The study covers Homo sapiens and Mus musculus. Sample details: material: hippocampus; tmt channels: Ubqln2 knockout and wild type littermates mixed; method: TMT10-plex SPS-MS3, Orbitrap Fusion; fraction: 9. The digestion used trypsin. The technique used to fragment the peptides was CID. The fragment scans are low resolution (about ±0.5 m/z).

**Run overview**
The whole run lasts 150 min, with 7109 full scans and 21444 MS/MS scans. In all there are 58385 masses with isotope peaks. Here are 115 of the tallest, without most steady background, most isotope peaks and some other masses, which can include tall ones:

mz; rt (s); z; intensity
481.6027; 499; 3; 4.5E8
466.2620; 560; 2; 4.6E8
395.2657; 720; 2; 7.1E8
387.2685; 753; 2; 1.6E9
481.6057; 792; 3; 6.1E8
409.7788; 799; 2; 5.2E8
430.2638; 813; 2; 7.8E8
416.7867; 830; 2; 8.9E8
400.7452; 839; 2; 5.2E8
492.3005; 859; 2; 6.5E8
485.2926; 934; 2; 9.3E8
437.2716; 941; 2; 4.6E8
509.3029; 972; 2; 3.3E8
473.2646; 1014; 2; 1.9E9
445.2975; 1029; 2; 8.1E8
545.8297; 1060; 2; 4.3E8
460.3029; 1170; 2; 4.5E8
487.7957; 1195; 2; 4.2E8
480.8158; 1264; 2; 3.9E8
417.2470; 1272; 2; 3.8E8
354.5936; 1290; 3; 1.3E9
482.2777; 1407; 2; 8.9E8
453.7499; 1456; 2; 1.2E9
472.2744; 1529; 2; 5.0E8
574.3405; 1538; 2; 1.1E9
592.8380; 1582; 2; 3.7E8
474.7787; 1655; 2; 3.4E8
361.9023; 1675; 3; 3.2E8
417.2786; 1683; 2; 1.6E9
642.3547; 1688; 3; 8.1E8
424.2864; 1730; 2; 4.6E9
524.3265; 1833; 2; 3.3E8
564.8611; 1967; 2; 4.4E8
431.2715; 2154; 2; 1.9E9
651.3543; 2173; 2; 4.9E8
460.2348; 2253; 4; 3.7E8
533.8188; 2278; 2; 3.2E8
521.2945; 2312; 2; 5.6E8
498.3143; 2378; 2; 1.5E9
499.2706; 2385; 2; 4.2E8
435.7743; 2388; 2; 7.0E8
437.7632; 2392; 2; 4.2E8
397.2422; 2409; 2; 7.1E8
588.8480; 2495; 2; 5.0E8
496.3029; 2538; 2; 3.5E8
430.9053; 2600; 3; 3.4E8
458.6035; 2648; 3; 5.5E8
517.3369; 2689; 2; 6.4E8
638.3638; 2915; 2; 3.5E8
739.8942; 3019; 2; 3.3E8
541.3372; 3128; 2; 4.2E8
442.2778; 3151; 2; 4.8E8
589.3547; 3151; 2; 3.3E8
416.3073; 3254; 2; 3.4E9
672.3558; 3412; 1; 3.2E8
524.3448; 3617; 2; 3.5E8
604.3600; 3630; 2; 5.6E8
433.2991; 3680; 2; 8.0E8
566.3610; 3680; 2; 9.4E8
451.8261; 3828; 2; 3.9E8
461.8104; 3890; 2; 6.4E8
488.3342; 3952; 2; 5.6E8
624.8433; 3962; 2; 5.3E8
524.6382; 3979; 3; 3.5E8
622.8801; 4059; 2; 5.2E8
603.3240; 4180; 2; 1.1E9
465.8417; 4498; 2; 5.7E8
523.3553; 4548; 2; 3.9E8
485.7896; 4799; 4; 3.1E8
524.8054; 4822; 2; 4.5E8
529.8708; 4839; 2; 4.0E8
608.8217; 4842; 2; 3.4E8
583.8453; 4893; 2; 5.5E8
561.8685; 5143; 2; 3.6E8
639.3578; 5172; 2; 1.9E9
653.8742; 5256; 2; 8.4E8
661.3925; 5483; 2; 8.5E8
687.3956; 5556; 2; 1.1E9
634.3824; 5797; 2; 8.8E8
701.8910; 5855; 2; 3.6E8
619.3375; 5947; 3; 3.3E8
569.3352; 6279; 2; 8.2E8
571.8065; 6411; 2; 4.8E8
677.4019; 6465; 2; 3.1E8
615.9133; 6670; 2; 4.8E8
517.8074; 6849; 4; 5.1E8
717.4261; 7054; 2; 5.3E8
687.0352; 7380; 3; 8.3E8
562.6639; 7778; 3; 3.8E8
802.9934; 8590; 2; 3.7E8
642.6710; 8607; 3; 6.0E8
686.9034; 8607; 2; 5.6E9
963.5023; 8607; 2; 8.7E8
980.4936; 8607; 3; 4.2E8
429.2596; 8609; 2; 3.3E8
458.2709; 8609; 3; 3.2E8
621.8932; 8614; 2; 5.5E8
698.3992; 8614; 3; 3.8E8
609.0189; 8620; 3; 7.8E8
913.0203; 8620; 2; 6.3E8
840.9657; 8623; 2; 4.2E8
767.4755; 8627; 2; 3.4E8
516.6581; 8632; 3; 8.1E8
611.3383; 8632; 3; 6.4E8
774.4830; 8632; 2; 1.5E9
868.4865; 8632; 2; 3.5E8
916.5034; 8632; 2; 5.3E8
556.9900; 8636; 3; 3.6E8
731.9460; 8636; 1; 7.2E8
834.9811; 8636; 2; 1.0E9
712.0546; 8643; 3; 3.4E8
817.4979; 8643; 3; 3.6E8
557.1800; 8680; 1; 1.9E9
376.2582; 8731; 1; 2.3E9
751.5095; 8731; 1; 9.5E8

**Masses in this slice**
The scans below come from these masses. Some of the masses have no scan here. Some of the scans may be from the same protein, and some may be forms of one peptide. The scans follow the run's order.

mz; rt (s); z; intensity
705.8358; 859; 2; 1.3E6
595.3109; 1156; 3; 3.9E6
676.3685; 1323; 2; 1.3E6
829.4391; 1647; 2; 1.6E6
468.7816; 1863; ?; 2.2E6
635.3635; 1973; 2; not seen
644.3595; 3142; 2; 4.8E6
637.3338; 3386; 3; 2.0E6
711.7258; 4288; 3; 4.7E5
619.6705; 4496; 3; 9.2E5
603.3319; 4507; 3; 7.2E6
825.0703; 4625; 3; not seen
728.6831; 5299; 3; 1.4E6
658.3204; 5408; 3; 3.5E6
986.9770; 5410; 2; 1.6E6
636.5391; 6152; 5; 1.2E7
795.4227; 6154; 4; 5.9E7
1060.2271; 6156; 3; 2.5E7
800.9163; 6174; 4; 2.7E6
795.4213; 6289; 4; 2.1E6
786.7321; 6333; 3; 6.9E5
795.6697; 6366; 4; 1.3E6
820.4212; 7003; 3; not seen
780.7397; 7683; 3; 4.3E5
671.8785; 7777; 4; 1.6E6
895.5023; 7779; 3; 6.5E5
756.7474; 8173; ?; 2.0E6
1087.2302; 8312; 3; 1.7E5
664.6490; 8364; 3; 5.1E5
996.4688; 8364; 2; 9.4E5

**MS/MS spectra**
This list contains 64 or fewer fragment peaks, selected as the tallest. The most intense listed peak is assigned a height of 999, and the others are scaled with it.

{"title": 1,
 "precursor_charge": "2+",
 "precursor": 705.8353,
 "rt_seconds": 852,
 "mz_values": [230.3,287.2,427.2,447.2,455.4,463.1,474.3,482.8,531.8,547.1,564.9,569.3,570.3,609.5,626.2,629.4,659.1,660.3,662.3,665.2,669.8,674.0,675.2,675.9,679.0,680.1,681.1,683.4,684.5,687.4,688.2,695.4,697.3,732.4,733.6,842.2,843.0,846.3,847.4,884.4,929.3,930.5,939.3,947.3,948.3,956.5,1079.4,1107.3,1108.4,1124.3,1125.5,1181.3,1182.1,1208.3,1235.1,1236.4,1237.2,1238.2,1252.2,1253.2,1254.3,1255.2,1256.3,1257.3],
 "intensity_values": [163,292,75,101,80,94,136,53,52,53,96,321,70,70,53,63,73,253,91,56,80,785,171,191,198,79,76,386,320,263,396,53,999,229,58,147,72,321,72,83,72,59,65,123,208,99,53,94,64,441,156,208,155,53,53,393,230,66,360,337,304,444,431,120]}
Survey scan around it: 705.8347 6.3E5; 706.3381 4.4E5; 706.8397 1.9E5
Possible peptides: none found

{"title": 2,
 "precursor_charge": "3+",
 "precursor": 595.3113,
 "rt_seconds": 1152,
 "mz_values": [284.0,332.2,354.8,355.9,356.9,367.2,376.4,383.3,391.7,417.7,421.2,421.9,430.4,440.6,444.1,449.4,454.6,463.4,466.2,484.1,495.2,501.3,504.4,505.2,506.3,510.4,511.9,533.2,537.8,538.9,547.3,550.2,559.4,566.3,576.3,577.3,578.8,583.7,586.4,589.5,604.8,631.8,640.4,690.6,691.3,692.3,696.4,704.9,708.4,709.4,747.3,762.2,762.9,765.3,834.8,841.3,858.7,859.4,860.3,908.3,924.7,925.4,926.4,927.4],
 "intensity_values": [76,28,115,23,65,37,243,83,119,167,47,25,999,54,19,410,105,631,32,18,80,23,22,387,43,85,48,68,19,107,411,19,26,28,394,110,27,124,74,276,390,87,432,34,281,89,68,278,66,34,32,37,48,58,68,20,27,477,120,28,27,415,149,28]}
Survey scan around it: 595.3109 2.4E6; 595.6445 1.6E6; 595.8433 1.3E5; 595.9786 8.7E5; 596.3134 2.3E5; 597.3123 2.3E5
Possible peptides:
1) (+229.16)-HQVNGC(+57.02)PADAEK(+229.16) (high, 99%)
Source protein: UPF0606 protein KIAA1549 (Kiaa1549, Q68FD9)
Fragment matches:
y2	505.2
y3	576.3
y4	691.3
y6	859.4
y6²⁺	430.4
y7²⁺	510.4
y8²⁺	538.9
b1	367.2
b2	495.2
b4	708.4
b4²⁺	354.8
b5	765.3
b5²⁺	383.3
b6	925.4
b6²⁺	463.4
b7²⁺	511.9
b8²⁺	547.3
b9²⁺	604.8
b10²⁺	640.4
b11²⁺	704.9
a3	566.3
precursor-H2O³⁺	589.5
y2 iso1	506.3
y3 iso1	577.3
y4 iso1	692.3
y6 iso1	860.3
b6 iso1	926.4

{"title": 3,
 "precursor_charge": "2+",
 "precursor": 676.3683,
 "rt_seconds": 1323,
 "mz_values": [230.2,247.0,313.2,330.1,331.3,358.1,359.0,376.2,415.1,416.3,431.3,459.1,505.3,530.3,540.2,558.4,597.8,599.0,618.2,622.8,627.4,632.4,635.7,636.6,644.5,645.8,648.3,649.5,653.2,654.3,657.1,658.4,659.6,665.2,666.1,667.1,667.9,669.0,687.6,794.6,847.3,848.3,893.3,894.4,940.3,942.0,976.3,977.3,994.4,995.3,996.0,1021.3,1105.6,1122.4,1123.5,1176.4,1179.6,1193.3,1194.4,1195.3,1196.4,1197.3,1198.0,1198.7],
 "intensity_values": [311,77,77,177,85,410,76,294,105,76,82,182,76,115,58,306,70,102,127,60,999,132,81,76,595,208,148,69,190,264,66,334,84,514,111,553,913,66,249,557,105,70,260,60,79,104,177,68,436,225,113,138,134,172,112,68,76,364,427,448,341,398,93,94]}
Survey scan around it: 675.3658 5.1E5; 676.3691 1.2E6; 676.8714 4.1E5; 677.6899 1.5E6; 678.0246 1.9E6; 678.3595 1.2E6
Possible peptides:
1) (+229.16)-QTVEC(+57.02)EK(+229.16) (high, 99%)
Source protein: Leucine-rich repeat and calponin homology domain-containing protein 2 (Lrch2, Q3UMG5)
Fragment matches:
y1	376.2
y2	505.3
y3	665.2
y4	794.6
y5	893.3
y6	994.4
b1	358.1
b2	459.1
b3	558.4
b5	847.3
b6	976.3
y3-NH3	648.3
b3-H2O	540.2
a1	330.1
a2	431.3
a3	530.3
precursor-H2O²⁺	667.1
b1 iso1	359.0
y3 iso1	666.1
b5 iso1	848.3
y5 iso1	894.4
y6 iso1	995.3

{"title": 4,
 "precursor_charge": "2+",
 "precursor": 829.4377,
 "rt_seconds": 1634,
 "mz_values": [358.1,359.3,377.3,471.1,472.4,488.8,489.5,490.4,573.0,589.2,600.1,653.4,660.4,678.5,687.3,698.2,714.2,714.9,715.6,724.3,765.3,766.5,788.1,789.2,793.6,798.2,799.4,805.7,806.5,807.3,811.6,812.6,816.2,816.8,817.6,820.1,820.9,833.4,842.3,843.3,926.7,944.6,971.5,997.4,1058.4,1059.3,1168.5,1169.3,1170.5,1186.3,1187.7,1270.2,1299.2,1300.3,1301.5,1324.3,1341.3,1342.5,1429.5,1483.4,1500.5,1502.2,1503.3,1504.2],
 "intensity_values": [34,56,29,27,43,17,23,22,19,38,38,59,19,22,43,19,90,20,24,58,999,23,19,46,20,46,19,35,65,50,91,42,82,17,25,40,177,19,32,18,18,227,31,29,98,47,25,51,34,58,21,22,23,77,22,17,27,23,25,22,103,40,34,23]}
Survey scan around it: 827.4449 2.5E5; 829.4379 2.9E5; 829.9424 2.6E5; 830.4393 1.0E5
Possible peptides:
1) (+229.16)-Q(+0.98)LQSEQPQTAAAR (medium, 75%)
2) (+229.16)-QLQ(+0.98)SEQPQTAAAR (very low, 20%)
Positional isomers that this scan does not fully resolve.
Source protein: V-type proton ATPase subunit H (Atp6v1h, Q8BVE3)
Fragment matches for the first candidate:
y7	714.2
y8	842.3
y9	971.5
y10	1058.4
y11	1186.3
b4	687.3
b5	816.2
b6	944.6
b10	1341.3
y5-H2O	471.1
y11-H2O	1168.5
b5-H2O	798.2
y8 iso1	843.3
y10 iso1	1059.3
b10 iso1	1342.5

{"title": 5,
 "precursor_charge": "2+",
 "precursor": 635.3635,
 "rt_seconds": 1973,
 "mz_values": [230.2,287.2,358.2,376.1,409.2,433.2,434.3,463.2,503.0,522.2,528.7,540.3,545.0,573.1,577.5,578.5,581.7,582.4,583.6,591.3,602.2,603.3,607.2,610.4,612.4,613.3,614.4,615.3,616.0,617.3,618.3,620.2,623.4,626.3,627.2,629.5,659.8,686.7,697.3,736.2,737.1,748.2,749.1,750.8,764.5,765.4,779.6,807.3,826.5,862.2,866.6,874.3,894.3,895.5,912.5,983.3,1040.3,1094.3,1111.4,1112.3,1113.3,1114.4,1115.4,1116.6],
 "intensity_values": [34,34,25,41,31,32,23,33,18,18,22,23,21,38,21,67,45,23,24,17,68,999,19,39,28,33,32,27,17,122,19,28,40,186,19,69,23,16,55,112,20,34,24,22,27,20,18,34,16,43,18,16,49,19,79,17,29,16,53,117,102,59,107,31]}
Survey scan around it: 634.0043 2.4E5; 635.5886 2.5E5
Possible peptides:
1) (+229.16)-GASQSFSK(+229.16) (fairly high, 90%)
Source protein: Kinesin-like protein KIF21B (Kif21b, Q9QXL1)
Fragment matches:
y1	376.1
y2	463.2
y3	610.4
y4	697.3
y6	912.5
b1	287.2
b4	573.1
precursor-H2O²⁺	626.3

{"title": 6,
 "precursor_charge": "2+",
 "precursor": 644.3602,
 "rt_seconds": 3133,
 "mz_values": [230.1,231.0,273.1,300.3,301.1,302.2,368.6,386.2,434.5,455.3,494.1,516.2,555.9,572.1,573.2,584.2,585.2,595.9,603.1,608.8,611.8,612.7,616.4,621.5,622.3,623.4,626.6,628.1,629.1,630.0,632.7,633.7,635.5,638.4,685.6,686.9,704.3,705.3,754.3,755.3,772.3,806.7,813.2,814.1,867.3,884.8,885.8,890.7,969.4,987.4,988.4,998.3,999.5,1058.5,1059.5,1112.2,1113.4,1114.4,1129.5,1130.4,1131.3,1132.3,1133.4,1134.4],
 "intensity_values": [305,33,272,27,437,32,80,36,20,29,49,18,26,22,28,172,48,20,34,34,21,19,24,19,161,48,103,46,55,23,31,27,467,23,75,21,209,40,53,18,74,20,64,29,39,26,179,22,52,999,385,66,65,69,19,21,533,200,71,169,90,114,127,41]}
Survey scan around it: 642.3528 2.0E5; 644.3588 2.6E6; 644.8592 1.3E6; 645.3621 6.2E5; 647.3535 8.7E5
Possible peptides:
1) (+229.16)-APGETSLIDR (high, 99%)
Source protein: E3 ubiquitin-protein ligase HECTD1 (Hectd1, Q69ZR2)
Fragment matches:
y4	516.2
y6	704.3
y9	987.4
b1	301.1
b3	455.3
b4	584.2
b6	772.3
b9	1113.4
y3-NH3	386.2
y9-H2O	969.4
b6-H2O	754.3
y2-NH3 or a1	273.1
precursor-H2O²⁺	635.5
y6 iso1	705.3
y9 iso1	988.4
b9 iso1	1114.4

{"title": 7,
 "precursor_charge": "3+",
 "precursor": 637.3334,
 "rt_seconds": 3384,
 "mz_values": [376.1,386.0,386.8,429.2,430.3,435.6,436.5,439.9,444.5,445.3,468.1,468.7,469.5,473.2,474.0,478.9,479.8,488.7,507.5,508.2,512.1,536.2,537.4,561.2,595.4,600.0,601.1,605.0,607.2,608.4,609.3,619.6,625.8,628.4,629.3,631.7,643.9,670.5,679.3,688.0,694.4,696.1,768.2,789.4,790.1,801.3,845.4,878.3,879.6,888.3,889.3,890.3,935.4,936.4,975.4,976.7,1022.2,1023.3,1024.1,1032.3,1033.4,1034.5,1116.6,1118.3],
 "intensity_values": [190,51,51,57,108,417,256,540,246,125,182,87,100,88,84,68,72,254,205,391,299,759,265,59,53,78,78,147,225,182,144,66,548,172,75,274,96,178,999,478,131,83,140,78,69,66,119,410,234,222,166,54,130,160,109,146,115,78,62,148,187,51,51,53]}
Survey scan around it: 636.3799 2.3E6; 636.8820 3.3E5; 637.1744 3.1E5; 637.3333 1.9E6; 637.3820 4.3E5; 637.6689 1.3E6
Possible peptides:
1) (+229.16)-MAAAGGTVSGPSSAC(+57.02)K(+229.16) (high, 99%)
Source protein: E3 ubiquitin-protein ligase HECTD1 (Hectd1, Q69ZR2)
Fragment matches:
y1	376.1
y2	536.2
y3	607.2
y6	878.3
y6²⁺	439.9
y7	935.4
y9²⁺	561.2
b7	789.4
b8	888.3
b9	975.4
b9²⁺	488.7
b10	1032.3
b14²⁺	688.0
b15²⁺	768.2
b8-H2O²⁺	435.6

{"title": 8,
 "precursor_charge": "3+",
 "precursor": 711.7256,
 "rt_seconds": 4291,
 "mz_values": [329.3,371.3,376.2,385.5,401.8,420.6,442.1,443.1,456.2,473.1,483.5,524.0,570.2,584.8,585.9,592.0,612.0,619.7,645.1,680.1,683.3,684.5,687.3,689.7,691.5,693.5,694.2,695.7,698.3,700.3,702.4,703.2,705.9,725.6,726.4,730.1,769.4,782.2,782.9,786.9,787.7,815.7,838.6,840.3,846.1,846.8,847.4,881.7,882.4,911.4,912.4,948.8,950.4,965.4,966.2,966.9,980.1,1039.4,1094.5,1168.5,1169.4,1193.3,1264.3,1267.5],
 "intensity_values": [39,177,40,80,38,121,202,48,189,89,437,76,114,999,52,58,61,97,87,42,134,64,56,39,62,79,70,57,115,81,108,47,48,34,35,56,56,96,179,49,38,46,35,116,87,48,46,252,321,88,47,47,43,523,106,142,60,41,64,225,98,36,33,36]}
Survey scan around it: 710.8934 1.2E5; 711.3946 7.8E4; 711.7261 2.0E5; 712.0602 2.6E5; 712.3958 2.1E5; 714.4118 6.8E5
Possible peptides:
1) (+229.16)-TAPQAAAAQEPGQIQAPVR (high, 99%)
Source protein: AP2-associated protein kinase 1 (Aak1, Q3UHJ0)
Fragment matches:
y3	371.3
y4	442.1
y5	570.2
y6	683.3
y9	965.4
y9²⁺	483.5
y10	1094.5
b5	698.3
b6	769.4
b7	840.3
b7²⁺	420.6
b8	911.4
b8²⁺	456.2
b9	1039.4
b10	1168.5
b10²⁺	584.8
b14²⁺	782.2
b16²⁺	882.4
y4 iso1	443.1
b8 iso1	912.4
y9 iso1	966.2
b10 iso1	1169.4

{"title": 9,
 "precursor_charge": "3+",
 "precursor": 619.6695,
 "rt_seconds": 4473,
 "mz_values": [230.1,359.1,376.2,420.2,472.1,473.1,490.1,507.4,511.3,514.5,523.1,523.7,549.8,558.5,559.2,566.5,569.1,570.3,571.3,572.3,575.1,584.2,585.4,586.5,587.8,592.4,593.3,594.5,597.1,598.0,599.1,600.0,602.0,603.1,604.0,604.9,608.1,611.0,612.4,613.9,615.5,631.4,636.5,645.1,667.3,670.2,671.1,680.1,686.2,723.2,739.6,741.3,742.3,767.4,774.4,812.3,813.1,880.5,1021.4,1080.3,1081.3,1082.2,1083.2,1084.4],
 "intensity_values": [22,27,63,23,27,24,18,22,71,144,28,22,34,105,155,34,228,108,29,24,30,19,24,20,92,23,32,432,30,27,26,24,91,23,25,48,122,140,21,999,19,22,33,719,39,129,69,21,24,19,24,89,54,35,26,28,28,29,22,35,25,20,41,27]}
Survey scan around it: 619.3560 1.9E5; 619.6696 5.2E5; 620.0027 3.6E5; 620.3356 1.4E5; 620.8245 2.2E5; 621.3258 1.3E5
Possible peptides:
1) (+229.16)-VEVESGGSAAATPPLSR (high, 99%)
Source protein: TSC22 domain family protein 4 (Tsc22d4, Q9EQN3)
Fragment matches:
y4	472.1
y5	569.1
y6	670.2
y7	741.3
b4	686.2
b10²⁺	559.2
b11²⁺	594.5
b12²⁺	645.1
y11²⁺ or b9-H2O²⁺	514.5
precursor-H2O³⁺	613.9
y5 iso1	570.3
y6 iso1	671.1
y7 iso1	742.3

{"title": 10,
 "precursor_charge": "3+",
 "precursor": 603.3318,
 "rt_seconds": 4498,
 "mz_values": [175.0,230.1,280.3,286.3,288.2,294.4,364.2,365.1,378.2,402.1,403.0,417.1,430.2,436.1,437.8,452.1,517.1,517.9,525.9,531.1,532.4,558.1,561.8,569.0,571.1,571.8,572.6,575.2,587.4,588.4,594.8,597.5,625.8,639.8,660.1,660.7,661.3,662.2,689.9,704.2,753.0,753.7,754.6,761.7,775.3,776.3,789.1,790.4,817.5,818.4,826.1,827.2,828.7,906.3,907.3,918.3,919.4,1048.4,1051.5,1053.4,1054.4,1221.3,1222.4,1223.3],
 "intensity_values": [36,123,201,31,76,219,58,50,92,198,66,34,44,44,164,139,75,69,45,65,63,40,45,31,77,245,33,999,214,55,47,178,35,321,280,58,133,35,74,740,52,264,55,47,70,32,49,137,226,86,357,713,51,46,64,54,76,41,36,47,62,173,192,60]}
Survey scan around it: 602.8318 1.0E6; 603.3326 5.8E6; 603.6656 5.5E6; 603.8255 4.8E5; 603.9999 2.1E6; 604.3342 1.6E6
Possible peptides:
1) (+229.16)-K(+229.16)PAFMDEEVQR (high, 99%)
Source protein: Small ribosomal subunit protein mS22 (Mrps22, Q9CXW2)
Fragment matches:
y1	175.0
y3	402.1
y4	531.1
y5	660.1
y6	775.3
y7	906.3
y8	1053.4
y10	1221.3
b1	587.4
b1²⁺	294.4
b3²⁺	378.2
b4²⁺	452.1
b5²⁺	517.1
b6²⁺	575.2
b7²⁺	639.8
b8²⁺	704.2
b9²⁺	753.7
b10²⁺	817.5
precursor-H2O³⁺	597.5
y3 iso1	403.0
b1 iso1	588.4
y6 iso1	776.3

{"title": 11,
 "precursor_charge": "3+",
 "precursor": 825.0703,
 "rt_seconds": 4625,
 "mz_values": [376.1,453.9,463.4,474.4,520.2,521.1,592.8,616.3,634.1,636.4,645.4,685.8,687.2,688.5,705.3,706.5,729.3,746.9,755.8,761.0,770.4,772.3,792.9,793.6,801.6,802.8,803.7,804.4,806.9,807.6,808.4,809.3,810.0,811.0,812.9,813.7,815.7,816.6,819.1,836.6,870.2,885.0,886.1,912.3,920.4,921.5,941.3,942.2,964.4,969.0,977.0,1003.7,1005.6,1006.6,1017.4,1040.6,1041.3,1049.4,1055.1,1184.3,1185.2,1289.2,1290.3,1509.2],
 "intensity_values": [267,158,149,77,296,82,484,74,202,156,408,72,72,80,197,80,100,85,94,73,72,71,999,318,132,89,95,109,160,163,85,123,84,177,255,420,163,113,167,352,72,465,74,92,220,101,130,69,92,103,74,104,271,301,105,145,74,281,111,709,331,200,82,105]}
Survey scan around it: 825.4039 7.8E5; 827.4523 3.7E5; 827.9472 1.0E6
Possible peptides:
1) (+229.16)-SSSYSEANEPDLQMANGSK(+229.16) (high, 99%)
Source protein: Disabled homolog 2-interacting protein (Dab2ip, Q3UHC7)
Fragment matches:
y1	376.1
y3	520.2
y4	634.1
y5	705.3
y6	836.6
y7	964.4
y10²⁺	645.4
b6	870.2
b7	941.3
b9	1184.3
b9²⁺	592.8
b12²⁺	755.8
b14²⁺	885.0
b15²⁺	920.4
b18²⁺	1049.4
y4-H2O	616.3
y5-H2O	687.2
b18-H2O²⁺	1040.6
y3 iso1	521.1
y5 iso1	706.5
b7 iso1	942.2
b9 iso1	1185.2

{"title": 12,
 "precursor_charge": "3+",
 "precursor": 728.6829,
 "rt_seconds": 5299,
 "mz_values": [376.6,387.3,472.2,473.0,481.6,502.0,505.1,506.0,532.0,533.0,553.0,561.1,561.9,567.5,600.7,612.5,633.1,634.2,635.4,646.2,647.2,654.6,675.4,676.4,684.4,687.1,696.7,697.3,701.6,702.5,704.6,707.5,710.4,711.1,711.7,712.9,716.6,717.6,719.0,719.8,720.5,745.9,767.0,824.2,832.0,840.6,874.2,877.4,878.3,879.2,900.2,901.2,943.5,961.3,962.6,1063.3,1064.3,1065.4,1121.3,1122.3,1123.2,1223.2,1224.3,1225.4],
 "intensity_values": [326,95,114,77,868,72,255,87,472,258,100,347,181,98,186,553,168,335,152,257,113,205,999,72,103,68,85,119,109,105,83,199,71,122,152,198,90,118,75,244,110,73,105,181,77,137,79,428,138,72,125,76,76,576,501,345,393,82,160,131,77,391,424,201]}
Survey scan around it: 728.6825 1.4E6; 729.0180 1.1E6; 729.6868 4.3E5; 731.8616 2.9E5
Possible peptides:
1) (+229.16)-TC(+57.02)EVSAWC(+57.02)PTEEEK(+229.16) (high, 99%)
Source protein: P2X purinoceptor 7 (P2rx7, Q9Z1M0)
Fragment matches:
y2	505.1
y3	634.2
y6	961.3
y7	1121.3
y7²⁺	561.1
y8²⁺	654.6
b4	719.0
b6	877.4
b7	1063.3
b7²⁺	532.0
b8	1223.2
b8²⁺	612.5
b10²⁺	711.1
b12²⁺	840.6
y6-H2O	943.5
y2 iso1	506.0
b6 iso1	878.3
y7 iso1	1122.3

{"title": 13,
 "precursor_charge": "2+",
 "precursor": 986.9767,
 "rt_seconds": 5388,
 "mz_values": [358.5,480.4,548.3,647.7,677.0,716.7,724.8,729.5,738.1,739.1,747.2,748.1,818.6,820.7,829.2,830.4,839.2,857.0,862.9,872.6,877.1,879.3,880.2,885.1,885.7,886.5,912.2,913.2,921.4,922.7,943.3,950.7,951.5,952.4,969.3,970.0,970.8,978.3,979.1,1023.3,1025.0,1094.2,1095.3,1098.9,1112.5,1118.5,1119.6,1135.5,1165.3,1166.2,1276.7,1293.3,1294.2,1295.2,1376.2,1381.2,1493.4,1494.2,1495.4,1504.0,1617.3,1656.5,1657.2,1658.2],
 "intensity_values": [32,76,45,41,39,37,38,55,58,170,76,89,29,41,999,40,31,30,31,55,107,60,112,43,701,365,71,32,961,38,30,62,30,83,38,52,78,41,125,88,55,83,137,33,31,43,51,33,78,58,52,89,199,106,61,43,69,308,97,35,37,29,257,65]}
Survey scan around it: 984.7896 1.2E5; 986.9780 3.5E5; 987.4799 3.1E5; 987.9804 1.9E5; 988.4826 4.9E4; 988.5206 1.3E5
Possible peptides:
1) (+229.16)-YEGSGDGGAAAQSLYIAN (fairly high, 90%)
Source protein: Fructose-bisphosphate aldolase C (Aldoc, P05063)
Fragment matches:
y8	879.3
y12	1135.5
b8	952.4
b9	1023.3
b10	1094.2
b11	1165.3
b12	1293.3
b15	1656.5
y12-NH3	1118.5
b7-H2O	877.1
b11 iso1	1166.2

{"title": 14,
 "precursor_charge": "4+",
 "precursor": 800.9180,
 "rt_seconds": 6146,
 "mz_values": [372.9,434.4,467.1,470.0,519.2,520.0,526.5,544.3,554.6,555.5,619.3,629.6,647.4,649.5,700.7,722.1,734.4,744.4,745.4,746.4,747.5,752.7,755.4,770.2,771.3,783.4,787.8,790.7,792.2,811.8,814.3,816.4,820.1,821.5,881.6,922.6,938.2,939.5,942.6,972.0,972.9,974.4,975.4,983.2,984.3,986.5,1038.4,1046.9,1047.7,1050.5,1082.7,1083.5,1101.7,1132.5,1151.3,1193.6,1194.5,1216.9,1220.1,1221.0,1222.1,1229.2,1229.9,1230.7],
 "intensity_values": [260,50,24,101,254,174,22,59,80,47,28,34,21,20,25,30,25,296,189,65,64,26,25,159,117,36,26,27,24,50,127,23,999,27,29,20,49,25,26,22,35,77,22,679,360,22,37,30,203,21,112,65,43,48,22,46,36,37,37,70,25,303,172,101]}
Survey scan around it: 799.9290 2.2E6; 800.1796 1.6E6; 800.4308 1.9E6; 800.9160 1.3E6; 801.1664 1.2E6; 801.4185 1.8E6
Possible peptides:
1) (+229.16)-AAATPEPAVAQPDSTALEGATGQAPPSSK(+229.16) plus a sodium ion in place of a proton (+21.982 Da), site not determined (low, 40%)
Source protein: CaM kinase-like vesicle-associated protein (Camkv, Q3UHL1), if the peptide is right
Fragment matches:
y4	647.4
y5	744.4
y5²⁺	372.9
y9	1101.7
y18²⁺	983.2
y20²⁺	1082.7
b4	544.3
b6	770.2
b8²⁺	470.0
b23²⁺	1193.6
b24²⁺	1229.2

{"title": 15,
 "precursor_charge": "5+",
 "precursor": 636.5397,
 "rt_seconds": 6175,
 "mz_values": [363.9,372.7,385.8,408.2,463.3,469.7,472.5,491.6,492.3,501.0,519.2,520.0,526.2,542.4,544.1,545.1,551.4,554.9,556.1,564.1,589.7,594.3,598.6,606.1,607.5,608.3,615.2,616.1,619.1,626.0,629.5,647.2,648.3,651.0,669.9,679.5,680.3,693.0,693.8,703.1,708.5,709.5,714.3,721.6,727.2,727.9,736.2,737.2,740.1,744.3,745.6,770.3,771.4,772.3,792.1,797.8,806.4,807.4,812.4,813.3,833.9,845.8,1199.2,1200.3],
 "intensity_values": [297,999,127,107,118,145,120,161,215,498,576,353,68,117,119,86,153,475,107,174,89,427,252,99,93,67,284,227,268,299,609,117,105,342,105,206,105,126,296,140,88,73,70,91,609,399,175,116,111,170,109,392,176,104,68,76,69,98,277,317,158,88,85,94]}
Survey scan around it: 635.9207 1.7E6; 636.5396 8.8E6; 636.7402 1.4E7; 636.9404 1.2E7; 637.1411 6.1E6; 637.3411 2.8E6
Possible peptides:
1) (+229.16)-AAATPEPAVAQPDSTALEGATGQAPPSSK(+229.16) (high, 99%)
Source protein: CaM kinase-like vesicle-associated protein (Camkv, Q3UHL1)
Fragment matches:
y2	463.3
y5	744.3
y5²⁺	372.7
y7²⁺	472.5
y8²⁺	501.0
y9²⁺	551.4
b6	770.3
b10²⁺	554.9
b4-H2O	526.2
b6 iso1	771.4

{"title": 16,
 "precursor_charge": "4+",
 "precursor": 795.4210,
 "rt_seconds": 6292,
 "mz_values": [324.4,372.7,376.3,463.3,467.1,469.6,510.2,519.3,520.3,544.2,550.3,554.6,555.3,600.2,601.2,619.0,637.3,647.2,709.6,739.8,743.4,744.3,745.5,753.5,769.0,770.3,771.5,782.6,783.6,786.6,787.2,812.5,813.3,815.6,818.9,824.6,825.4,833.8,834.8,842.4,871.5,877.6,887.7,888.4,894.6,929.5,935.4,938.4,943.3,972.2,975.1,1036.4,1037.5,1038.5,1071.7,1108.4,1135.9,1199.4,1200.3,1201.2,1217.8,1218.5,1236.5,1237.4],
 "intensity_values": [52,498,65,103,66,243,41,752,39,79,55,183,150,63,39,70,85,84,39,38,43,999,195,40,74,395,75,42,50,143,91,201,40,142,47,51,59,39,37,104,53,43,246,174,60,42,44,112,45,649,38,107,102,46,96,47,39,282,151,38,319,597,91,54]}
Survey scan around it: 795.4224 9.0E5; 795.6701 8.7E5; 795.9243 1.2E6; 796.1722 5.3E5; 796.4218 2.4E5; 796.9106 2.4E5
The same neutral mass as scan 15, at another charge, but 2 min later. Shared peaks include that scan's b6, y2, y5 and y5²⁺.
Possible peptides:
1) (+229.16)-AAATPEPAVAQPDSTALEGATGQAPPSSK(+229.16) (high, 99%)
Source protein: CaM kinase-like vesicle-associated protein (Camkv, Q3UHL1)
Fragment matches:
y1	376.3
y2	463.3
y3	550.3
y4	647.2
y5	744.3
y5²⁺	372.7
y6	815.6
y7	943.3
y18²⁺	972.2
y19²⁺	1036.4
y20²⁺	1071.7
b4	544.2
b6	770.3
b8	938.4
b9²⁺	519.3
b11	1236.5
b15²⁺	818.9
b24²⁺	1218.5
y5 iso1	745.5
b6 iso1	771.5
b11 iso1	1237.4

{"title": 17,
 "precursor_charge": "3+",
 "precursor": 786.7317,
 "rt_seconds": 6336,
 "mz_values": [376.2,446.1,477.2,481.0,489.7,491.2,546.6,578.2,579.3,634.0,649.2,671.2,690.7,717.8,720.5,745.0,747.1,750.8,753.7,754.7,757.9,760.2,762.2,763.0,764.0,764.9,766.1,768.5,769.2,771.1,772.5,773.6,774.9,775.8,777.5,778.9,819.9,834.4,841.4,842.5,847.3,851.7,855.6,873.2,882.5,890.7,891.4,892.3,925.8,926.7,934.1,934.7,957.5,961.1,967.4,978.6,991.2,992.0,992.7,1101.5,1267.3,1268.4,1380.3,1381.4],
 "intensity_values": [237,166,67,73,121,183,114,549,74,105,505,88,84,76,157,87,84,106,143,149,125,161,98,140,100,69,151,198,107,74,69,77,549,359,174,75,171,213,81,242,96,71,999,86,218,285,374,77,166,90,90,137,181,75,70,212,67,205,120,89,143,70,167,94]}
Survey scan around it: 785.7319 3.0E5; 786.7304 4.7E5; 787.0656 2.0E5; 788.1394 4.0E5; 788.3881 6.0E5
Possible peptides:
1) ITAEEAISHEWISGNAASDK(+229.16) (high, 99%)
Source protein: CaM kinase-like vesicle-associated protein (Camkv, Q3UHL1)
Fragment matches:
y1	376.2
y2	491.2
y3	578.2
y4	649.2
y5	720.5
y6	834.4
y7	891.4
y8	978.6
y8²⁺	489.7
y12²⁺	772.5
b11	1267.3
b12²⁺	690.7
b14²⁺	763.0
b15²⁺	819.9
b16²⁺	855.6
b18²⁺	934.7
b19²⁺	992.0
y3 iso1	579.3
y7 iso1	892.3
b11 iso1	1268.4

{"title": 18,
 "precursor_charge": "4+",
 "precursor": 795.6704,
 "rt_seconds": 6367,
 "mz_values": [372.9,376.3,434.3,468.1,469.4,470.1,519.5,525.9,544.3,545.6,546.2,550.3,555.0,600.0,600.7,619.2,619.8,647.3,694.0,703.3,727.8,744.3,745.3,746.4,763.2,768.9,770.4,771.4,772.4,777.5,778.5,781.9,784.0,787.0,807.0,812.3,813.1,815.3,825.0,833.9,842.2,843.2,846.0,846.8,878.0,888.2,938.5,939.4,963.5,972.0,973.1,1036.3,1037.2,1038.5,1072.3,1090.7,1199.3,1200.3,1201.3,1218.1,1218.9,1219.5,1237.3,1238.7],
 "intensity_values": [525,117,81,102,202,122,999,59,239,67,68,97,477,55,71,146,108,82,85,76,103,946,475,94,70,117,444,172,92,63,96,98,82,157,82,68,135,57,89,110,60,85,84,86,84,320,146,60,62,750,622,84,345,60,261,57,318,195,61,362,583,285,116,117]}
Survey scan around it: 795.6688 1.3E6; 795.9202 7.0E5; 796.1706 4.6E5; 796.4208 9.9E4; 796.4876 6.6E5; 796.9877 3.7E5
Possible peptides:
1) (+229.16)-AAATPEPAVAQPDSTALEGATGQAPPSSK(+229.16) selected as M+1 (low, 60%)
2) (+229.16)-AAATPEPAVAQ(+0.98)PDSTALEGATGQAPPSSK(+229.16) (very low, 25%)
The extra dalton could be deamidation or an isotope peak.
Source protein: CaM kinase-like vesicle-associated protein (Camkv, Q3UHL1)
Fragment matches for the first candidate:
y1	376.3
y3	550.3
y4	647.3
y5	744.3
y5²⁺	372.9
y6	815.3
y18²⁺	972.0
y19²⁺	1036.3
b4	544.3
b6	770.4
b8	938.5
b10²⁺	555.0
b24²⁺	1218.1
b11-NH3	1219.5
y5 iso1	745.3
b6 iso1	771.4
b8 iso1	939.4

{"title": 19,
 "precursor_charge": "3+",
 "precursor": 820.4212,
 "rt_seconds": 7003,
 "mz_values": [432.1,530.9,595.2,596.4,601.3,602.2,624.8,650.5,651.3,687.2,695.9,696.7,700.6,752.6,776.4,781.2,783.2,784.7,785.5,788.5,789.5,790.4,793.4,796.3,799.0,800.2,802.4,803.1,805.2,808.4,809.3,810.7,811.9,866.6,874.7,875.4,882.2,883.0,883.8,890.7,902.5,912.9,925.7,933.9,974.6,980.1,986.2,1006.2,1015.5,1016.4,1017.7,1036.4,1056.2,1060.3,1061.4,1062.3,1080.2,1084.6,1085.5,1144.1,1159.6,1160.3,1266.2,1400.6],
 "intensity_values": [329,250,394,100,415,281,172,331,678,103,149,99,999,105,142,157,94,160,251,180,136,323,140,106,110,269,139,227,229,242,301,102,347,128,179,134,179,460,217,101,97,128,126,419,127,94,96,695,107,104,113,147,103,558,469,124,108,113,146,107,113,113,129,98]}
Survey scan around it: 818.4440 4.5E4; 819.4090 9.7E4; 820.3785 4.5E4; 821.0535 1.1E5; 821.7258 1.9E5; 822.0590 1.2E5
Possible peptides:
1) (+229.16)-SISSSNPDLAVVPGSVDDEVSR (fairly high, 90%)
Source protein: Dedicator of cytokinesis protein 6 (Dock6, Q8VDR9)
Fragment matches:
y10	1060.3
y10²⁺	530.9
y11	1159.6
y20²⁺	1015.5
b6	805.2
b7	902.5
b8	1017.7
b11²⁺	651.3
b12²⁺	700.6
y7-NH3	802.4
b6-NH3	788.5
b15-H2O²⁺	811.9
y10 iso1	1061.4

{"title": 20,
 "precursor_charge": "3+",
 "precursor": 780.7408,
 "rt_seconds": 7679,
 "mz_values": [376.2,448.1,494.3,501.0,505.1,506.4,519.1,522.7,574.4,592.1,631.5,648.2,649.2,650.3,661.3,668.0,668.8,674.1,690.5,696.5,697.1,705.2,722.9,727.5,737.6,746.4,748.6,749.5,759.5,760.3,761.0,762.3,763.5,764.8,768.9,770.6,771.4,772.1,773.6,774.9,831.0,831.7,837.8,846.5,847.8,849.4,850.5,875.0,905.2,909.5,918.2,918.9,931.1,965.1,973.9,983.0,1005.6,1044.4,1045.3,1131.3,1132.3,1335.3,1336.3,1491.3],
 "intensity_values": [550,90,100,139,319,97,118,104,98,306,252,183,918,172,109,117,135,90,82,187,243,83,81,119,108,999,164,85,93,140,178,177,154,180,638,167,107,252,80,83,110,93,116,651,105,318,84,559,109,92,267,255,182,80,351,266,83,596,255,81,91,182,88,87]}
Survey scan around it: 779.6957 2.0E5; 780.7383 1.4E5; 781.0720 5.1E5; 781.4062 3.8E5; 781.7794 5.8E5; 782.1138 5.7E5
Possible peptides:
1) (+229.16)-AAEDSN(+0.98)LISGFGVAEGSEK(+229.16) (fairly high, 90%)
Source protein: AP2-associated protein kinase 1 (Aak1, Q3UHJ0)
Fragment matches:
y1	376.2
y2	505.1
y3	592.1
y4	649.2
y6	849.4
y8	1005.6
y12²⁺	705.2
y13²⁺	762.3
b3	501.0
b8	1044.4
b9	1131.3
b13²⁺	746.4
b15²⁺	846.5
b16²⁺	875.0
b17²⁺	918.2
b18²⁺	983.0
y5-H2O	760.3
b17-H2O²⁺	909.5
b18-H2O²⁺	973.9
precursor-H2O³⁺	774.9
y4 iso1	650.3
y6 iso1	850.5
b8 iso1	1045.3

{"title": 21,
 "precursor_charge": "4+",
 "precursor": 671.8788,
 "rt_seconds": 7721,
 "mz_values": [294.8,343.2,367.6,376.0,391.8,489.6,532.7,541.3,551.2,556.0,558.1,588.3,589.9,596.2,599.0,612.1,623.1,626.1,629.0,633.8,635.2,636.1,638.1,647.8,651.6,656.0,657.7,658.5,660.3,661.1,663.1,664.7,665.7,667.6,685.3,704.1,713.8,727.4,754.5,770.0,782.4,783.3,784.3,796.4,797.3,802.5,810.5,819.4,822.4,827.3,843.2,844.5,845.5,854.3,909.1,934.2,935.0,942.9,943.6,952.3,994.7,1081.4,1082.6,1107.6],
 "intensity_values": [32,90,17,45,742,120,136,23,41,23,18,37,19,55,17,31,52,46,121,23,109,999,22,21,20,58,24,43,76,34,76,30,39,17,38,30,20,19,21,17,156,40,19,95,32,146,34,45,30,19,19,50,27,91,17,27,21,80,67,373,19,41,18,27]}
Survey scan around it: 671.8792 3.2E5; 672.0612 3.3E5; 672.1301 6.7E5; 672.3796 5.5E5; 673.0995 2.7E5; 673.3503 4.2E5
Possible peptides:
1) (+229.16)-LPPASTPTSPSSPGLSPVPPPDK(+229.16) (fairly high, 90%)
Source protein: Serine/threonine-protein phosphatase 2A 56 kDa regulatory subunit beta isoform (Ppp2r5b, Q6PD28)
Fragment matches:
y3	588.3
y4	685.3
y5	782.4
y5²⁺	391.8
y7²⁺	489.6
y14²⁺	802.5
b1	343.2
b6	796.4
b15²⁺	810.5
b16²⁺	854.3
b18²⁺	952.3
y5 iso1	783.3
b6 iso1	797.3

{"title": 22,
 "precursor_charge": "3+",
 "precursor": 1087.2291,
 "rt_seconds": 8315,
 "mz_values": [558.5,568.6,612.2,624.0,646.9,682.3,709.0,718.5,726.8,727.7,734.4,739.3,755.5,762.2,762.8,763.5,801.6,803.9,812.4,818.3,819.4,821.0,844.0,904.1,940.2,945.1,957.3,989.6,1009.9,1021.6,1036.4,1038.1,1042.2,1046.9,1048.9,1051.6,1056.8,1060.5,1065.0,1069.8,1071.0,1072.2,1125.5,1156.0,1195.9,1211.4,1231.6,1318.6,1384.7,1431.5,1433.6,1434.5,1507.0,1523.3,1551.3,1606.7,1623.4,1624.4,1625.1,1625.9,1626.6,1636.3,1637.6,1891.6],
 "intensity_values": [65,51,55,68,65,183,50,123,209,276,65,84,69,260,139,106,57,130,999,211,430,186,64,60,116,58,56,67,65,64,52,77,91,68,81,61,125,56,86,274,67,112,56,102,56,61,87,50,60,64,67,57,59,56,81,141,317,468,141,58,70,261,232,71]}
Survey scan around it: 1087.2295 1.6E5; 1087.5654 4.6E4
Possible peptides:
1) (+229.16)-VSSSSGSPAFSSAAALPPGSYASLDGTTTK(+229.16) (fairly high, 90%)
Source protein: a variant or close relative of CLIP-associating protein 1 (Clasp1, Q80TV8)
Fragment matches:
y8	1051.6
y14²⁺	812.4
y17²⁺	940.2
b6	734.4
b9	989.6
b14²⁺	726.8
b15²⁺	762.2
b16²⁺	819.4
b21²⁺	1069.8
y5-H2O	718.5

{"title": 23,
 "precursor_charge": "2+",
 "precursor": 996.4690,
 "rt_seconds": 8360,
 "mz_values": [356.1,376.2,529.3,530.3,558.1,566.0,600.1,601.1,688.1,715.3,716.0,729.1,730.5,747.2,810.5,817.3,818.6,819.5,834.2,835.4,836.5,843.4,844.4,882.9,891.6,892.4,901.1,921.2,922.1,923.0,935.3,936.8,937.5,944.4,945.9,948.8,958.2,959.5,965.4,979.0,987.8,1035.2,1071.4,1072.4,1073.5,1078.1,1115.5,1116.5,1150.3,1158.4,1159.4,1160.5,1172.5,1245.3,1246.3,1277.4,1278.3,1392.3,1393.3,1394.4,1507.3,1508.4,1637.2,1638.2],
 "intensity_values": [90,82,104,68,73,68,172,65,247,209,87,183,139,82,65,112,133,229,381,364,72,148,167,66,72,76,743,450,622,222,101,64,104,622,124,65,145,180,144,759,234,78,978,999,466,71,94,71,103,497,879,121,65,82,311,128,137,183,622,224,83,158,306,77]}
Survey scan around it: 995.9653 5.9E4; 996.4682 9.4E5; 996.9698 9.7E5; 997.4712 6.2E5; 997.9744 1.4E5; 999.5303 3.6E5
Possible peptides:
1) (+229.16)-LGESVQDLSSFDEYSS (high, 99%)
Source protein: V-type proton ATPase subunit H (Atp6v1h, Q8BVE3)
Fragment matches:
y3	356.1
y5	600.1
y6	747.2
y7	834.2
y8	921.2
y11	1277.4
b3	529.3
b5	715.3
b6	843.4
b7	958.2
b8	1071.4
b9	1158.4
b10	1245.3
y6-H2O	729.1
y5 iso1	601.1

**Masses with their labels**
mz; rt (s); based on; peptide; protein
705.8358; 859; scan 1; no label; -
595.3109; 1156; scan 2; (+229.16)-HQVNGC(+57.02)PADAEK(+229.16); Kiaa1549
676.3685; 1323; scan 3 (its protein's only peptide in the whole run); (+229.16)-QTVEC(+57.02)EK(+229.16); Lrch2 (rests on one peptide)
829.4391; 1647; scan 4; (+229.16)-Q(+0.98)LQSEQPQTAAAR (site uncertain); Atp6v1h
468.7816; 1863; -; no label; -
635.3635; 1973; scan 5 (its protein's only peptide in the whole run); (+229.16)-GASQSFSK(+229.16); Kif21b (rests on one peptide)
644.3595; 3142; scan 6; (+229.16)-APGETSLIDR; Hectd1
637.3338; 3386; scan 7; (+229.16)-MAAAGGTVSGPSSAC(+57.02)K(+229.16); Hectd1
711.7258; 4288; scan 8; (+229.16)-TAPQAAAAQEPGQIQAPVR; Aak1
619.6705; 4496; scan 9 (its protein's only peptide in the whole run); (+229.16)-VEVESGGSAAATPPLSR; Tsc22d4 (rests on one peptide)
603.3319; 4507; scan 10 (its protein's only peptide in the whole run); (+229.16)-K(+229.16)PAFMDEEVQR; Mrps22 (rests on one peptide)
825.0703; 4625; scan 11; (+229.16)-SSSYSEANEPDLQMANGSK(+229.16); Dab2ip
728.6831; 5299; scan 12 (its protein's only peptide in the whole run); (+229.16)-TC(+57.02)EVSAWC(+57.02)PTEEEK(+229.16); P2rx7 (rests on one peptide)
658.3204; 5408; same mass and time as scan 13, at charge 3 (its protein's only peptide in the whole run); (+229.16)-YEGSGDGGAAAQSLYIAN; Aldoc (rests on one peptide)
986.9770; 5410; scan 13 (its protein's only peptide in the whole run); (+229.16)-YEGSGDGGAAAQSLYIAN; Aldoc (rests on one peptide)
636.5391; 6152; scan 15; (+229.16)-AAATPEPAVAQPDSTALEGATGQAPPSSK(+229.16); Camkv
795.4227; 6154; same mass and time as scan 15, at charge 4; (+229.16)-AAATPEPAVAQPDSTALEGATGQAPPSSK(+229.16); Camkv
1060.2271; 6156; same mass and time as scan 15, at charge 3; (+229.16)-AAATPEPAVAQPDSTALEGATGQAPPSSK(+229.16); Camkv
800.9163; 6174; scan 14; (+229.16)-AAATPEPAVAQPDSTALEGATGQAPPSSK(+229.16), carrying a sodium ion in place of a proton (+21.982 Da) at an undetermined site (only a guess); Camkv, if the peptide is right
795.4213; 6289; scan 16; (+229.16)-AAATPEPAVAQPDSTALEGATGQAPPSSK(+229.16); Camkv
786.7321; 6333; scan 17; ITAEEAISHEWISGNAASDK(+229.16); Camkv
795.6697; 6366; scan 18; (+229.16)-AAATPEPAVAQPDSTALEGATGQAPPSSK(+229.16) selected as M+1 (uncertain); Camkv
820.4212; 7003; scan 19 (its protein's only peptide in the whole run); (+229.16)-SISSSNPDLAVVPGSVDDEVSR; Dock6 (rests on one peptide)
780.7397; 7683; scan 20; (+229.16)-AAEDSN(+0.98)LISGFGVAEGSEK(+229.16); Aak1
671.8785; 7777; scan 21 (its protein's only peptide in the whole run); (+229.16)-LPPASTPTSPSSPGLSPVPPPDK(+229.16); Ppp2r5b (rests on one peptide)
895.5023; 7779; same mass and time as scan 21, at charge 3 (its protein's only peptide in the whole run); (+229.16)-LPPASTPTSPSSPGLSPVPPPDK(+229.16); Ppp2r5b (rests on one peptide)
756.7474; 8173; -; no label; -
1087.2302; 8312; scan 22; (+229.16)-VSSSSGSPAFSSAAALPPGSYASLDGTTTK(+229.16); a variant or close relative of Clasp1
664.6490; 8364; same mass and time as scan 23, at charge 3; (+229.16)-LGESVQDLSSFDEYSS; Atp6v1h
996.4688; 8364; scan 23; (+229.16)-LGESVQDLSSFDEYSS; Atp6v1h

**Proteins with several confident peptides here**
- Scans 4 and 23: 2 peptides of V-type proton ATPase subunit H (Atp6v1h, Q8BVE3). These scans cover residues 342-357 and 470-482 of its 483 residues.
- Scans 6 and 7: 2 peptides of E3 ubiquitin-protein ligase HECTD1 (Hectd1, Q69ZR2). These scans cover residues 240-255 and 1011-1020 of its 2618 residues.
- Scans 8 and 20: 2 peptides of AP2-associated protein kinase 1 (Aak1, Q3UHJ0). These scans cover residues 578-596 and 892-910 of its 959 residues.
- Scans 15, 16, 17 and 18: 2 peptides of CaM kinase-like vesicle-associated protein (Camkv, Q3UHL1). These scans cover residues 275-294 and 467-495 of its 512 residues. Scan 14 may belong here too.